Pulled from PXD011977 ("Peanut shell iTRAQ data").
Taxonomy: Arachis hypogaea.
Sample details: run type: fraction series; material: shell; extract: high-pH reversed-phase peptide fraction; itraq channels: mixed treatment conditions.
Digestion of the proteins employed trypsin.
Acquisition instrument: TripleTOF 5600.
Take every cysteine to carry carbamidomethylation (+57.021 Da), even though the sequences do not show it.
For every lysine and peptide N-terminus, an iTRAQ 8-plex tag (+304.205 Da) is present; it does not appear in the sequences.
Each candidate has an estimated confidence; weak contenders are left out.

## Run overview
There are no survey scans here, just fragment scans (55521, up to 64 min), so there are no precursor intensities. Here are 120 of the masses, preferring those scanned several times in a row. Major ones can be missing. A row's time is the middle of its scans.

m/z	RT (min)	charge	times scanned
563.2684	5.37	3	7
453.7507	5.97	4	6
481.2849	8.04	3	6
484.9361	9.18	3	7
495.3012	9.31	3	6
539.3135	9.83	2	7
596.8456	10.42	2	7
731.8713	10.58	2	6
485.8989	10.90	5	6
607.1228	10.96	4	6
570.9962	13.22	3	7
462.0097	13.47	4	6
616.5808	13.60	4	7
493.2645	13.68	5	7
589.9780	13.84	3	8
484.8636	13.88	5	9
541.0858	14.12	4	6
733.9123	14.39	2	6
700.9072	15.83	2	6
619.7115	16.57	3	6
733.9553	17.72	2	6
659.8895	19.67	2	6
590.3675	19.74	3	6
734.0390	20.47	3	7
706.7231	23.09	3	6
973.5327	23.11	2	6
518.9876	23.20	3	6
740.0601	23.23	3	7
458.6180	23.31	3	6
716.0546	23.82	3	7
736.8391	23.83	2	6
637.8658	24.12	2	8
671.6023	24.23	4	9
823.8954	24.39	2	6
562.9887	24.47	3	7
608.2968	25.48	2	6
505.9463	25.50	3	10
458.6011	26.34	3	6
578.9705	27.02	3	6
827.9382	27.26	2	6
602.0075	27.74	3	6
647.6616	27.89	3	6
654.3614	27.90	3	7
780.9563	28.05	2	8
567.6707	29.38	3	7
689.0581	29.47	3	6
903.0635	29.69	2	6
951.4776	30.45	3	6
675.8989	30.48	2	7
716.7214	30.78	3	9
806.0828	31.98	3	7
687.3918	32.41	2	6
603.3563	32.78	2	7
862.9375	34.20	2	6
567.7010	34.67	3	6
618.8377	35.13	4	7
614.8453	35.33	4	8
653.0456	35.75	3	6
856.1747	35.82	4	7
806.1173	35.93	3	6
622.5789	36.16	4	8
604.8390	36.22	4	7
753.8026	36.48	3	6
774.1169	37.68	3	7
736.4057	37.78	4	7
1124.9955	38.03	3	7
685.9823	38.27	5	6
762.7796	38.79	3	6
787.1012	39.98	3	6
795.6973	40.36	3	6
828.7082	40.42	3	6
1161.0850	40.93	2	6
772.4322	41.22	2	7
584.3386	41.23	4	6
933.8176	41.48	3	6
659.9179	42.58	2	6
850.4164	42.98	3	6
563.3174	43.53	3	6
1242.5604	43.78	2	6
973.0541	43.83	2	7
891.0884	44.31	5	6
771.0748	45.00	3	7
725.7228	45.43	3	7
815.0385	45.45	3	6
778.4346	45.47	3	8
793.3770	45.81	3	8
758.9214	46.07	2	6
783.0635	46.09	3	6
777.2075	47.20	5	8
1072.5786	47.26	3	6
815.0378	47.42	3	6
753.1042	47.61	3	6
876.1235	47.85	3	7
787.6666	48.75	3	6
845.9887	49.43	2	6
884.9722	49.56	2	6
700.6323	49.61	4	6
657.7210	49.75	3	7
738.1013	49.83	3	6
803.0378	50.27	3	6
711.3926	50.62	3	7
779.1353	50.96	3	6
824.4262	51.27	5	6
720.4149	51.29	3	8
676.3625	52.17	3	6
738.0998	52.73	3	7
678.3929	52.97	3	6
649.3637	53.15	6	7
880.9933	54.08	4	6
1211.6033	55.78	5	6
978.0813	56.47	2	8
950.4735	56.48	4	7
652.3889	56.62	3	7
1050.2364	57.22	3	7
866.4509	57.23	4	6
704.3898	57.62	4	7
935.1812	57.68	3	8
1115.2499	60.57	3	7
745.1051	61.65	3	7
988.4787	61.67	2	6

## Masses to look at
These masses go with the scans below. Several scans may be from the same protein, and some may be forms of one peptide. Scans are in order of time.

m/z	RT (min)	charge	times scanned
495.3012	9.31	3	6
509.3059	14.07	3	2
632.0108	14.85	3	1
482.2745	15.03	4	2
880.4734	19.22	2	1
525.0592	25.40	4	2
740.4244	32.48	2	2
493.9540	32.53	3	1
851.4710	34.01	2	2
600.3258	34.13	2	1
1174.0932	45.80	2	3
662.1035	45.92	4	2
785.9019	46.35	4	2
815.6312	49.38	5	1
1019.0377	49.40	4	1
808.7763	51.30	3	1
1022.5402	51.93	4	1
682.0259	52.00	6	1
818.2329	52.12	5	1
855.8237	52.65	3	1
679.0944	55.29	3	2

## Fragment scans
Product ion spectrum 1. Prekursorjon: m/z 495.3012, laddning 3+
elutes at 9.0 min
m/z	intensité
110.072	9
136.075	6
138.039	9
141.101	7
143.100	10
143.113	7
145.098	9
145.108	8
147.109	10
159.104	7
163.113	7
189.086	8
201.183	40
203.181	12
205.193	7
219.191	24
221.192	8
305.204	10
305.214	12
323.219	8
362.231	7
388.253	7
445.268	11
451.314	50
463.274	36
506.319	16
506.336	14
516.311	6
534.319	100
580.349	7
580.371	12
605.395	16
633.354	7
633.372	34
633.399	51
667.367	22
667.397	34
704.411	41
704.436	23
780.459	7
What each peak is:
  305.21 intact tag
  445.27 b_2-H2O
  451.31 y_1
  463.27 b_2
  506.32 a_3
  516.31 b_3-H2O
  534.32 b_3
  580.37 y_2
  605.40 a_4
  633.40 b_4
  667.40 y_3
  704.44 b_5
Interpretation: TGAVAISEK (prob. 99%)
Source protein: Adenylyl cyclase-associated protein (Ahy_A07g035569, A0A445CE54)

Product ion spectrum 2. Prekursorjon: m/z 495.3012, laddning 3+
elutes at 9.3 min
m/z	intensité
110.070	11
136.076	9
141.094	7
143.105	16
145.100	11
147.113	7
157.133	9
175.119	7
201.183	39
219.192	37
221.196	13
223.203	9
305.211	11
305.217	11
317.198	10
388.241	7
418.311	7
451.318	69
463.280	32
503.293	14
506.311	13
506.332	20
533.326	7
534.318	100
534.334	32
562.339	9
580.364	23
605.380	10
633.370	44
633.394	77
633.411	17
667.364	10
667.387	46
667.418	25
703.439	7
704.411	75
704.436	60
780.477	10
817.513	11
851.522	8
The same precursor as scan 1 and at about the same time. Recurring here: that scan's b_2, b_3, b_4, b_5, y_1, y_2 and y_3.
What each peak is:
  451.32 y_1
  463.28 b_2
  506.33 a_3
  534.32 b_3
  562.34 y_2-H2O
  580.36 y_2
  633.39 b_4
  667.39 y_3
  704.44 b_5
  780.48 y_4
  817.51 b_6
  851.52 y_5
Interpretation: TGAVAISEK (prob. 99%)
Source protein: Adenylyl cyclase-associated protein (Ahy_A07g035569, A0A445CE54)

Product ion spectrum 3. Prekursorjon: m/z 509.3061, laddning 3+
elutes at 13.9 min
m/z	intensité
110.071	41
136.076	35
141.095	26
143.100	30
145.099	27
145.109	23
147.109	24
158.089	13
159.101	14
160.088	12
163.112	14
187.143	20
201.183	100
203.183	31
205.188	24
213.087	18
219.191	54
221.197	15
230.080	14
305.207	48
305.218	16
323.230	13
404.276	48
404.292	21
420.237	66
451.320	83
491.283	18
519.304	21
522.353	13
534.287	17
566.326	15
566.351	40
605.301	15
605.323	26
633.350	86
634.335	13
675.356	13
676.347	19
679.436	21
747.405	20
What each peak is:
  404.28 b_1
  451.32 y_1
  519.30 b_2
  566.35 y_2
  633.35 b_3
  679.44 y_3
Interpretation: VN[Deamidated]NITIDK (prob. 85%); or VNN[Deamidated]ITIDK (prob. 10%)
Source protein: Adenylyl cyclase-associated protein (Ahy_A07g035569, A0A445CE54)

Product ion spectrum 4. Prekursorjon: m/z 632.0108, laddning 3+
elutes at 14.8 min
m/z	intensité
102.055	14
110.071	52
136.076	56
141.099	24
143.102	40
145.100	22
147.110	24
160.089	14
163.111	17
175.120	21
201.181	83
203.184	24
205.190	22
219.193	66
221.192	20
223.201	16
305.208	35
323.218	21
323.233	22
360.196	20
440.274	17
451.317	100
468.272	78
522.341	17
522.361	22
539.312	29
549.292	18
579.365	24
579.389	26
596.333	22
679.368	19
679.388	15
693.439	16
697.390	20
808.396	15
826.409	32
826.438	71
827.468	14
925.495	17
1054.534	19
What each peak is:
  102.06 E immonium
  136.08 Y immonium
  440.27 a_1
  451.32 y_1
  468.27 b_1
  522.36 y_2
  539.31 b_2
  596.33 b_3
  679.37 b_4-H2O
  697.39 b_4
  826.44 b_5
  925.50 b_6
  1054.53 b_7
Interpretation: YAGTEVEFNGAK (prob. 99%)
Source protein: 20 kDa chaperonin, chloroplastic (Ahy_A03g010753, A0A445DND4)

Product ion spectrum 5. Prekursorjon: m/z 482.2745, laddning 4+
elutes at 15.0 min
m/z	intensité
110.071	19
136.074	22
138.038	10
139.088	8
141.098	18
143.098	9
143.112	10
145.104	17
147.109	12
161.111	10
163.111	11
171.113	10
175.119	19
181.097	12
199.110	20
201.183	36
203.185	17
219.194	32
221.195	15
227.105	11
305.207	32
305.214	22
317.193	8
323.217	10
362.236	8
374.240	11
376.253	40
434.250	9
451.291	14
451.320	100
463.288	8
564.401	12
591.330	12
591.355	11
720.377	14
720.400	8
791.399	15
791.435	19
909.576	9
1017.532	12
What each peak is:
  305.21 intact tag
  376.25 b_1
  451.32 y_1
  463.29 b_2
  564.40 y_2
  591.33 b_3
  720.38 b_4
  791.44 b_5
  909.58 y_5
  1017.53 b_7
Interpretation: ASQEAPEPTFIK (prob. 99%)
Source protein: Bet v I/Major latex protein domain-containing protein (Ahy_B03g062718, A0A444ZV23)

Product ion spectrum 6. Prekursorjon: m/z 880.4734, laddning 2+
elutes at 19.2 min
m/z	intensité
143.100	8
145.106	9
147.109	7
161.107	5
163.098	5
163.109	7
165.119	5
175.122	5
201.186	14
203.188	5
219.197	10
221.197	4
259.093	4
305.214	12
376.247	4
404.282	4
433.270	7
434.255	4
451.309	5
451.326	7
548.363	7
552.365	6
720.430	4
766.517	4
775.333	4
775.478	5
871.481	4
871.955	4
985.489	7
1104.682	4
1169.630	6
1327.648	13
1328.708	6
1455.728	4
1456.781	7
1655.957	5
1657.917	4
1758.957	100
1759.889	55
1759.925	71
What each peak is:
  175.12 y_1
  305.21 intact tag
  433.27 b_1
  871.48 prec-H2O 2+
  871.96 prec-NH3 2+
  985.49 y_8
  1327.65 y_12
  1759.93 prec
Interpretation: QGTAILMYTSSQR (prob. 45%); or other (prob. 55%)
Source protein: RNA helicase (Ahy_A06g027246, A0A445CN09), if the peptide is right

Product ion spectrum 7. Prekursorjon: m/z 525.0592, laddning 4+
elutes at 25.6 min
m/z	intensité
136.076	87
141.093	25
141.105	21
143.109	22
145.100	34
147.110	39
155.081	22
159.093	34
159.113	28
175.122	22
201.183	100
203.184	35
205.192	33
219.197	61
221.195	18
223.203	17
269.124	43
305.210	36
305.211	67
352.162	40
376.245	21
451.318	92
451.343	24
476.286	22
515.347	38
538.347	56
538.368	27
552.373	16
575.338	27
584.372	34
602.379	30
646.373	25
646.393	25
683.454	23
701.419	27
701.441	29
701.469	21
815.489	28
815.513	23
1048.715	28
What each peak is:
  136.08 Y immonium
  269.12 int(NPG)
  305.21 intact tag
  451.32 y_1
  515.35 b_2
  538.35 y_2
  584.37 b_3-H2O
  602.38 b_3
  701.44 b_4
  815.49 b_5
Interpretation: PLSVNPGNTVLYSK (prob. 99%)
Source protein: 20 kDa chaperonin, chloroplastic (Ahy_A03g010753, A0A445DND4)

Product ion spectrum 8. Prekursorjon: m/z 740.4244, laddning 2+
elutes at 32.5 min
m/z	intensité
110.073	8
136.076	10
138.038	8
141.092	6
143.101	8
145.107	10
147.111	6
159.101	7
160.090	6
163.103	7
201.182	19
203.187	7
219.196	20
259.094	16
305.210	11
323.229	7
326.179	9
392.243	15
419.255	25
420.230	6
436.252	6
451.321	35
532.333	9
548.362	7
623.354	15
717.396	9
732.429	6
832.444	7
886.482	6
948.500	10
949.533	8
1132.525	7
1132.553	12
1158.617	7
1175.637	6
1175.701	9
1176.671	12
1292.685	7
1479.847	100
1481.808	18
What each peak is:
  305.21 intact tag
  419.26 b_1
  532.33 b_2
  623.35 y_5
  948.50 y_8
  1479.85 prec
Interpretation: NLPIDITFSR (prob. 90%)
Source protein: CDK5RAP3-like protein (Ahy_A02g007606, A0A445ED64)

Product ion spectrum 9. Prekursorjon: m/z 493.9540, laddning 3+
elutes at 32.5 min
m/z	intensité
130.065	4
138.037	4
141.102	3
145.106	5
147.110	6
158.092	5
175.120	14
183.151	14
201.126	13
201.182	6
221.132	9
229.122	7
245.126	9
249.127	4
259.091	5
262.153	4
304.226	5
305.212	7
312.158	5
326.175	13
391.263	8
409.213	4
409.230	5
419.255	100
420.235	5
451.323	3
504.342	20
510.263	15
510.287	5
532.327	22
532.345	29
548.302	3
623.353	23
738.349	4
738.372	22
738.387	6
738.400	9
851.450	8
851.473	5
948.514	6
Same neutral mass as scan 8, at another charge and at about the same time. Recurring here: that scan's b_1, b_2, y_5 and y_8.
What each peak is:
  158.09 y_1-NH3
  175.12 y_1
  245.13 y_2-NH3
  262.15 y_2
  305.21 intact tag
  391.26 a_1
  409.21 y_3
  419.26 b_1
  504.34 a_2
  510.26 y_4
  532.35 b_2
  623.35 y_5
  738.37 y_6
  851.47 y_7
  948.51 y_8
Interpretation: NLPIDITFSR (prob. 99%)
Source protein: CDK5RAP3-like protein (Ahy_A02g007606, A0A445ED64)

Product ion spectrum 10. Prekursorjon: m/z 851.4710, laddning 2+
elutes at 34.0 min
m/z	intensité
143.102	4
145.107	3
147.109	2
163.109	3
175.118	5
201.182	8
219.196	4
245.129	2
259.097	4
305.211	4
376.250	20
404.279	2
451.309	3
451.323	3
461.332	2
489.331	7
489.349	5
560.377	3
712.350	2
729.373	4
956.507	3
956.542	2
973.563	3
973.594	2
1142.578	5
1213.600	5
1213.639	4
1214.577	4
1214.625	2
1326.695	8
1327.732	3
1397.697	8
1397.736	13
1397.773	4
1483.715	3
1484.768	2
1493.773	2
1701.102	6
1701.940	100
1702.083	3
What each peak is:
  175.12 y_1
  305.21 intact tag
  376.25 b_1
  461.33 a_2
  489.33 b_2
  560.38 b_3
  712.35 y_5-NH3
  729.37 y_5
  956.51 y_8
  973.56 b_8
  1142.58 y_10
  1213.60 y_11
  1326.70 y_12
Interpretation: AIAGEAGVPFFYR (prob. 99%)
Source protein: AAA+ ATPase domain-containing protein (Ahy_B06g085269, A0A444YU04)

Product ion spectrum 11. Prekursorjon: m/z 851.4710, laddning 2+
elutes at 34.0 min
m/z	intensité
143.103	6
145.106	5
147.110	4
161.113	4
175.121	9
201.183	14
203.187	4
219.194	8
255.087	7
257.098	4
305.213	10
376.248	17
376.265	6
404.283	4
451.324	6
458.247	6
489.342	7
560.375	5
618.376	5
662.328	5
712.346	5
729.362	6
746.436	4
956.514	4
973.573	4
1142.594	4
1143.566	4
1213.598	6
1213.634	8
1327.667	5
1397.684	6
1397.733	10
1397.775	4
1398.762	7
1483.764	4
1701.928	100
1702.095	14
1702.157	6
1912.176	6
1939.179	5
The same precursor as scan 10 and at about the same time. Recurring here: that scan's b_2, b_3, b_8, y_1, y_5, y_8, y_10 and y_11.
What each peak is:
  175.12 y_1
  305.21 intact tag
  376.25 b_1
  489.34 b_2
  560.38 b_3
  712.35 y_5-NH3
  729.36 y_5
  746.44 b_5
  956.51 y_8
  973.57 b_8
  1142.59 y_10
  1213.60 y_11
Interpretation: AIAGEAGVPFFYR (prob. 99%)
Source protein: AAA+ ATPase domain-containing protein (Ahy_B06g085269, A0A444YU04)

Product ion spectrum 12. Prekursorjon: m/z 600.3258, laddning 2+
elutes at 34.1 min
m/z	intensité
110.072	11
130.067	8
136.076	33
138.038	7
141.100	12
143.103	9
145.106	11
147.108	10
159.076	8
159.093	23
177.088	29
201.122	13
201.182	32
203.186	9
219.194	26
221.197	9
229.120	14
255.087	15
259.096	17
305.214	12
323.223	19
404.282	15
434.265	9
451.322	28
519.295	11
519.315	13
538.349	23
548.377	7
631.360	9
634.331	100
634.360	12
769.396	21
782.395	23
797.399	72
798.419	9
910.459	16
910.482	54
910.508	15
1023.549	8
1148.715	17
What each peak is:
  136.08 Y immonium
  159.08 y_2-H2O
  177.09 y_2
  201.12 int(LS)
  305.21 intact tag
  404.28 b_1
  519.32 b_2
  634.33 b_3
  797.40 b_4
  910.48 b_5
  1023.55 b_6
Interpretation: VDDYLLSA (prob. 99%)
Source protein: Bet v I/Major latex protein domain-containing protein (Ahy_B03g062718, A0A444ZV23)

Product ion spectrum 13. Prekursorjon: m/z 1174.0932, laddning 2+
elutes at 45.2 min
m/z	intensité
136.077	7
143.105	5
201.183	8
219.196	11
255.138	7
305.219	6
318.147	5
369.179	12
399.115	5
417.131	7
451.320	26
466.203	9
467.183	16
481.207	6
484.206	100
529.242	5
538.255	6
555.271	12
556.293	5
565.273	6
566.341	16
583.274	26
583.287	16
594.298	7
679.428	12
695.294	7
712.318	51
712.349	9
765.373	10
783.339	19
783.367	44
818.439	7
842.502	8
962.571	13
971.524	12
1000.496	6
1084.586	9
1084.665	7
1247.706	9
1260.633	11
What each peak is: none
Interpretation: no peptide assigned

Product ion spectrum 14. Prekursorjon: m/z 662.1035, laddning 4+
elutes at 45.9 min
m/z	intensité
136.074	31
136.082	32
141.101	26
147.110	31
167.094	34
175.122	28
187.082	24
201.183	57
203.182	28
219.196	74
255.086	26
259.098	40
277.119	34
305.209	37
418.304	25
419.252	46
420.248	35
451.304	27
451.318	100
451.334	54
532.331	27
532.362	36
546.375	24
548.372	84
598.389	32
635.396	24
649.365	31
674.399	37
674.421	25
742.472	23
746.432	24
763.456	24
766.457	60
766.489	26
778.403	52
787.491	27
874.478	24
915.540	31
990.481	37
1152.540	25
What each peak is:
  305.21 intact tag
  419.25 b_1
  451.32 y_1
  532.33 b_2
  548.37 y_2
  635.40 y_3
  746.43 y_4-NH3
  763.46 y_4
  778.40 b_4
  1152.54 b_8
Interpretation: NIMDMN[Deamidated]AGLGSFAAAIQSPK (prob. 75%); or other (prob. 25%)
Source protein: Methyltransferase (Ahy_B03g062566, A0A444ZUP3), if the peptide is right

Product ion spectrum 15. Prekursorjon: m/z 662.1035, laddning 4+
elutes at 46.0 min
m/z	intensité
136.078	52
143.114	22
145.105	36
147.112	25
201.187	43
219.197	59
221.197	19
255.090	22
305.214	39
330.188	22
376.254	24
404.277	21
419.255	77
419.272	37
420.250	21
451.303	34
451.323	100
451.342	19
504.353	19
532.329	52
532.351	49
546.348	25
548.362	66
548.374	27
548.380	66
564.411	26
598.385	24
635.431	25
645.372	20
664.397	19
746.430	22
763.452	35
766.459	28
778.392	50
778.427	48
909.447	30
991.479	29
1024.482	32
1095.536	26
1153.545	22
What each peak is:
  305.21 intact tag
  419.26 b_1
  451.32 y_1
  504.35 a_2
  532.33 b_2
  548.37 y_2
  645.37 b_3-H2O
  746.43 y_4-NH3
  763.45 y_4
  778.39 b_4
  909.45 b_5
  1024.48 b_6
Interpretation: NIMDMN[Deamidated]AGLGSFAAAIQSPK (prob. 80%); or other (prob. 20%)
Source protein: Methyltransferase (Ahy_B03g062566, A0A444ZUP3), if the peptide is right

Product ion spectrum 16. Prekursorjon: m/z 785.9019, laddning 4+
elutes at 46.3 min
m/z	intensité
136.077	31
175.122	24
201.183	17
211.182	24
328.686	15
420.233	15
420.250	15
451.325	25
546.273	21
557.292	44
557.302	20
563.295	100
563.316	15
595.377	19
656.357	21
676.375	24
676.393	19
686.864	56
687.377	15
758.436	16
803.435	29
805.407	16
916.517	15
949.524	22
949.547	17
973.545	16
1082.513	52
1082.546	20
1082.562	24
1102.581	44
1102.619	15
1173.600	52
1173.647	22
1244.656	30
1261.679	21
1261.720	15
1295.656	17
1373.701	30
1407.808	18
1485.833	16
What each peak is:
  136.08 Y immonium
  175.12 y_1
  328.69 b_3 2+
  420.23 b_1
  546.27 y_4-NH3
  557.30 b_2
  563.30 y_4
  656.36 b_3
  676.38 y_5
  686.86 b_10 2+
  803.44 b_4
  805.41 y_6
  916.52 b_5
  973.55 b_6
  1082.51 y_8
  1102.58 b_7
  1173.60 b_8
  1244.66 b_9
  1295.66 y_10
Interpretation: DHVFLGEAAQIMTQNVNYEIPYQR (prob. 99%)
Source protein: CDK5RAP3-like protein (Ahy_A02g007606, A0A445ED64)

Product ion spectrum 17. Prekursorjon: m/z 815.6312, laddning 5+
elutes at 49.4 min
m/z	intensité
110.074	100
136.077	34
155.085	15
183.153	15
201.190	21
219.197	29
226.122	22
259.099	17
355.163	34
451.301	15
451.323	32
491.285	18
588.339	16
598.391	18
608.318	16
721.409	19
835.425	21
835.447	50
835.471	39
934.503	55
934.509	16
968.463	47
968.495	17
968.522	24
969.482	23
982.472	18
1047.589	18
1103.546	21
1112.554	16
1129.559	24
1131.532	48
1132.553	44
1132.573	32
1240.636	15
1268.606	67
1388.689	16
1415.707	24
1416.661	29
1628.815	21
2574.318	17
What each peak is:
  110.07 H immonium
  136.08 Y immonium
  355.16 int(PGAE)
  451.32 y_1
  598.39 y_2
  608.32 b_3
  721.41 b_4
  835.45 b_5
  934.51 b_6
  1047.59 b_7
  1415.71 y_22 2+
Interpretation: SSEINVLVPGAEPGGDWVEHSLPQQYIHMFK picked at isotope +1 (prob. 90%)
Source protein: Adenylyl cyclase-associated protein (Ahy_A07g035569, A0A445CE54)

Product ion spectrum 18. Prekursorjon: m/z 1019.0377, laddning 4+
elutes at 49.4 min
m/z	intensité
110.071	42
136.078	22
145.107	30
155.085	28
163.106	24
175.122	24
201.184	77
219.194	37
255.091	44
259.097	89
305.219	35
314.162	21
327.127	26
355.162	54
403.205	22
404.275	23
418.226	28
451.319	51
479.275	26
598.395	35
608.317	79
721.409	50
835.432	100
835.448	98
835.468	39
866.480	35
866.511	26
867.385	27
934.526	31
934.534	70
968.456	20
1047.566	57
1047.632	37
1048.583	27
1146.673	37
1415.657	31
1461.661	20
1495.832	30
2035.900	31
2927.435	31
What each peak is:
  110.07 H immonium
  136.08 Y immonium
  355.16 int(PGAE)
  451.32 y_1
  479.28 b_2
  598.40 y_2
  608.32 b_3
  721.41 b_4
  835.45 b_5
  866.48 y_4
  934.53 b_6
  1146.67 b_8
  1495.83 y_9
  2927.44 y_23
Interpretation: SSEINVLVPGAEPGGDWVEHSLPQQYIHMFK (prob. 90%)
Source protein: Adenylyl cyclase-associated protein (Ahy_A07g035569, A0A445CE54)

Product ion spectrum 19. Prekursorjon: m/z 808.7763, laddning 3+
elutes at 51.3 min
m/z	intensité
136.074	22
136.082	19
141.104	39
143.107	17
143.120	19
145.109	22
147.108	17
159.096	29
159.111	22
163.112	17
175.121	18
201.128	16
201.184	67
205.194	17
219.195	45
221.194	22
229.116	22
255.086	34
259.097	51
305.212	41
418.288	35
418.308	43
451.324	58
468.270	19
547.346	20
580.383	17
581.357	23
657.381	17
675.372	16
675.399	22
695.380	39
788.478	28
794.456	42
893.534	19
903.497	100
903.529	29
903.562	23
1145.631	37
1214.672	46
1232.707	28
What each peak is:
  305.21 intact tag
  418.29 b_1
  451.32 y_1
  547.35 b_2
  657.38 b_3-H2O
  675.40 b_3
  695.38 y_3
  788.48 b_4
  794.46 y_4
  893.53 y_5
  903.50 b_5
  1145.63 b_7
  1214.67 b_8-H2O
Interpretation: LEQLDLESVEAVVDEK (prob. 90%)
Source protein: Histone acetyltransferase (Ahy_A03g013992, A0A445DWM3)

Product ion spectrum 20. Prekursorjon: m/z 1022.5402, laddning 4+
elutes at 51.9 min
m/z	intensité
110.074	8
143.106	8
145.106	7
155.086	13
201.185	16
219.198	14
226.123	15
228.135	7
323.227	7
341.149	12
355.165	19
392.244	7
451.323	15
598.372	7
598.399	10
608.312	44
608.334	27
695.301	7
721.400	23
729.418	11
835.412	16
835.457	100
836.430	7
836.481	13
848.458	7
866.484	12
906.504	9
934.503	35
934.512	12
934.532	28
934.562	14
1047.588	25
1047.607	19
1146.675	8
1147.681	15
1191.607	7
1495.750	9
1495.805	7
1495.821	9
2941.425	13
What each peak is:
  110.07 H immonium
  228.14 int(IN)
  392.24 b_1
  451.32 y_1
  608.31 b_3
  721.40 b_4
  729.42 y_3
  835.46 b_5
  848.46 y_11 2+
  866.48 y_4
  934.51 b_6
  1047.61 b_7
  1146.68 b_8
  1495.81 y_9
  2941.43 y_23
Interpretation: SSEINVLVPGAEPAGDWVEHSLPQQYIHMFK (prob. 90%)
Source protein: a variant or close relative of Adenylyl cyclase-associated protein (Ahy_A07g035569, A0A445CE54)

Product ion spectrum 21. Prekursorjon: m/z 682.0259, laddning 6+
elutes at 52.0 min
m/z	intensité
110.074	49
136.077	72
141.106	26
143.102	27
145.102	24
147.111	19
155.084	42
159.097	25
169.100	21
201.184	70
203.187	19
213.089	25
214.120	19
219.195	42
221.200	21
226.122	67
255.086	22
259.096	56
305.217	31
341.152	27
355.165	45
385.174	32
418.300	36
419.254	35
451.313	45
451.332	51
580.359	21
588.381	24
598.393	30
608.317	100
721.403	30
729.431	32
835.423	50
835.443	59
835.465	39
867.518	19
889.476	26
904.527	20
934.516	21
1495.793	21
Same neutral mass as scan 20, at another charge and at about the same time. Shared peaks include scan 20's b_3, b_4, b_5, b_6, y_1, y_3 and y_9.
What each peak is:
  110.07 H immonium
  136.08 Y immonium
  451.31 y_1
  598.39 y_2
  608.32 b_3
  721.40 b_4
  729.43 y_3
  835.44 b_5
  934.52 b_6
  1495.79 y_9
Interpretation: SSEINVLVPGAEPAGDWVEHSLPQQYIHMFK (prob. 90%)
Source protein: a variant or close relative of Adenylyl cyclase-associated protein (Ahy_A07g035569, A0A445CE54)

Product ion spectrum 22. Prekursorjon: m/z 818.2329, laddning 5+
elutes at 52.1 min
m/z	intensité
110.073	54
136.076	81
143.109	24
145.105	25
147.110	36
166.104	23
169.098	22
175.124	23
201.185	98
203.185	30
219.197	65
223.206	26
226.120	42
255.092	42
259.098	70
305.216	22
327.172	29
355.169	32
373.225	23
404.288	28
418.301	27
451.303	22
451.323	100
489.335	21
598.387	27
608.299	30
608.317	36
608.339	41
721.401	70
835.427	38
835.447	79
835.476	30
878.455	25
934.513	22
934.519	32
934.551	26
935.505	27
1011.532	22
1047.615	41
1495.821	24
The same neutral mass as scan 20, at another charge and at about the same time. Shared peaks include scan 20's b_3, b_4, b_5, b_6, b_7, y_1 and y_9.
What each peak is:
  110.07 H immonium
  136.08 Y immonium
  226.12 int(PGA)
  305.22 intact tag
  451.32 y_1
  598.39 y_2
  608.32 b_3
  721.40 b_4
  835.45 b_5
  934.51 b_6
  1047.62 b_7
  1495.82 y_9
Interpretation: SSEINVLVPGAEPAGDWVEHSLPQQYIHMFK (prob. 90%)
Source protein: a variant or close relative of Adenylyl cyclase-associated protein (Ahy_A07g035569, A0A445CE54)

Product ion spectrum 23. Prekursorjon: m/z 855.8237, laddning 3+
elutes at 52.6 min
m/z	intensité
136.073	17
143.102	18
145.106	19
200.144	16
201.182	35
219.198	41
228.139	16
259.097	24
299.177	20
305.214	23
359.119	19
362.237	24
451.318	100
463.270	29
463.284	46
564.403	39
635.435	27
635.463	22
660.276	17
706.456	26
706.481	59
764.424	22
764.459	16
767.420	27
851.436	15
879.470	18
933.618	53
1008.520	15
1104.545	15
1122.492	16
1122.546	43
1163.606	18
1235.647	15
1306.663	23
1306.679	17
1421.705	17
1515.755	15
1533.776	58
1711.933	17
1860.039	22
What each peak is:
  305.21 intact tag
  359.12 int(N[Deamidated]GAD)
  362.24 b_1
  451.32 y_1
  463.28 b_2
  564.40 y_2
  635.44 y_3
  706.48 y_4
  764.42 b_5
  933.62 y_6
  1104.55 b_9-H2O
  1122.55 b_9
  1306.66 b_11
  1515.76 b_13-H2O
  1533.78 b_13
Interpretation: GTPGFN[Deamidated]GADLANLVNIAAIK (prob. 98%)
Source protein: AAA+ ATPase domain-containing protein (Ahy_B06g085269, A0A444YU04)

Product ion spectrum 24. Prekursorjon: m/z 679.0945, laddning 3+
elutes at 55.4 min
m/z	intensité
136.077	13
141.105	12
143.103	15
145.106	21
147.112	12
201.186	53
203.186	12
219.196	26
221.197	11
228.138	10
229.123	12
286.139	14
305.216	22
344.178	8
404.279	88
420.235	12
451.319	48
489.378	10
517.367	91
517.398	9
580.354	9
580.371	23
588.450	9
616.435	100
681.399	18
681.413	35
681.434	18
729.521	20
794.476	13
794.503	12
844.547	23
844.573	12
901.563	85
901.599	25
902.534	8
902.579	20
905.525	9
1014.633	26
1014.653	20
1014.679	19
What each peak is:
  286.14 int(LDG)
  305.22 intact tag
  404.28 b_1
  451.32 y_1
  489.38 a_2
  517.37 b_2
  580.35 y_2
  616.44 b_3
  681.41 y_3
  729.52 b_4
  794.50 y_4
  844.55 b_5
  901.56 b_6
  905.53 y_5-NH3
  1014.65 b_7
Interpretation: VLVLDGIVQLTEK (prob. 99%)
Source protein: PABS domain-containing protein (Ahy_A07g034027, A0A445CB10)

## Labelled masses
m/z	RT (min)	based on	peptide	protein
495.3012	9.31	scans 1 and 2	TGAVAISEK	Adenylyl cyclase-associated protein (A0A445CE54)
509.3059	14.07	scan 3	VN[Deamidated]NITIDK (site uncertain)	Adenylyl cyclase-associated protein (A0A445CE54)
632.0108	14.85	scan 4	YAGTEVEFNGAK	20 kDa chaperonin, chloroplastic (A0A445DND4)
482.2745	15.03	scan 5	ASQEAPEPTFIK	Bet v I/Major latex protein domain-containing protein (A0A444ZV23)
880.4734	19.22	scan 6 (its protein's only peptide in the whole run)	QGTAILMYTSSQR (only a guess)	RNA helicase (A0A445CN09), if the peptide is right (rests on one peptide)
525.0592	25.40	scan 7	PLSVNPGNTVLYSK	20 kDa chaperonin, chloroplastic (A0A445DND4)
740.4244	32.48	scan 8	NLPIDITFSR	CDK5RAP3-like protein (A0A445ED64)
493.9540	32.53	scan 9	NLPIDITFSR	CDK5RAP3-like protein (A0A445ED64)
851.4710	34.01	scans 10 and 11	AIAGEAGVPFFYR	AAA+ ATPase domain-containing protein (A0A444YU04)
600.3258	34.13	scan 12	VDDYLLSA	Bet v I/Major latex protein domain-containing protein (A0A444ZV23)
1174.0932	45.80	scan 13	unknown	-
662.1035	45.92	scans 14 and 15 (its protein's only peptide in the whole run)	NIMDMN[Deamidated]AGLGSFAAAIQSPK (uncertain)	Methyltransferase (A0A444ZUP3), if the peptide is right (rests on one peptide)
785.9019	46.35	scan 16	DHVFLGEAAQIMTQNVNYEIPYQR	CDK5RAP3-like protein (A0A445ED64)
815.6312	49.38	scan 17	SSEINVLVPGAEPGGDWVEHSLPQQYIHMFK picked at isotope +1	Adenylyl cyclase-associated protein (A0A445CE54)
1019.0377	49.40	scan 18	SSEINVLVPGAEPGGDWVEHSLPQQYIHMFK	Adenylyl cyclase-associated protein (A0A445CE54)
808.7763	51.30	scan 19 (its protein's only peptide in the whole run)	LEQLDLESVEAVVDEK	Histone acetyltransferase (A0A445DWM3) (rests on one peptide)
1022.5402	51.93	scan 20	SSEINVLVPGAEPAGDWVEHSLPQQYIHMFK	a variant or close relative of Adenylyl cyclase-associated protein (A0A445CE54)
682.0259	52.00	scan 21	SSEINVLVPGAEPAGDWVEHSLPQQYIHMFK	a variant or close relative of Adenylyl cyclase-associated protein (A0A445CE54)
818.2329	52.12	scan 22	SSEINVLVPGAEPAGDWVEHSLPQQYIHMFK	a variant or close relative of Adenylyl cyclase-associated protein (A0A445CE54)
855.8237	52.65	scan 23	GTPGFN[Deamidated]GADLANLVNIAAIK	AAA+ ATPase domain-containing protein (A0A444YU04)
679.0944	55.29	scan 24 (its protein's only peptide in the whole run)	VLVLDGIVQLTEK	PABS domain-containing protein (A0A445CB10) (rests on one peptide)

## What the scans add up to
- Scans 1, 2, 3, 17, 18, 20, 21 and 22: 4 peptides of Adenylyl cyclase-associated protein (Ahy_A07g035569, A0A445CE54) or of its close relatives.
- Scans 4 and 7: 2 peptides of 20 kDa chaperonin, chloroplastic (Ahy_A03g010753, A0A445DND4). These scans cover residues 1067-1078 and 1152-1165 of its 1192 residues.
- Scans 5 and 12: 2 peptides of Bet v I/Major latex protein domain-containing protein (Ahy_B03g062718, A0A444ZV23). These scans cover residues 127-138 and 148-155 of its 155 residues.
- Scans 8, 9 and 16: 2 peptides of CDK5RAP3-like protein (Ahy_A02g007606, A0A445ED64). These scans cover residues 9-18 and 131-154 of its 577 residues.
- Scans 10, 11 and 23: 2 peptides of AAA+ ATPase domain-containing protein (Ahy_B06g085269, A0A444YU04). These scans cover residues 424-436 and 568-587 of its 820 residues.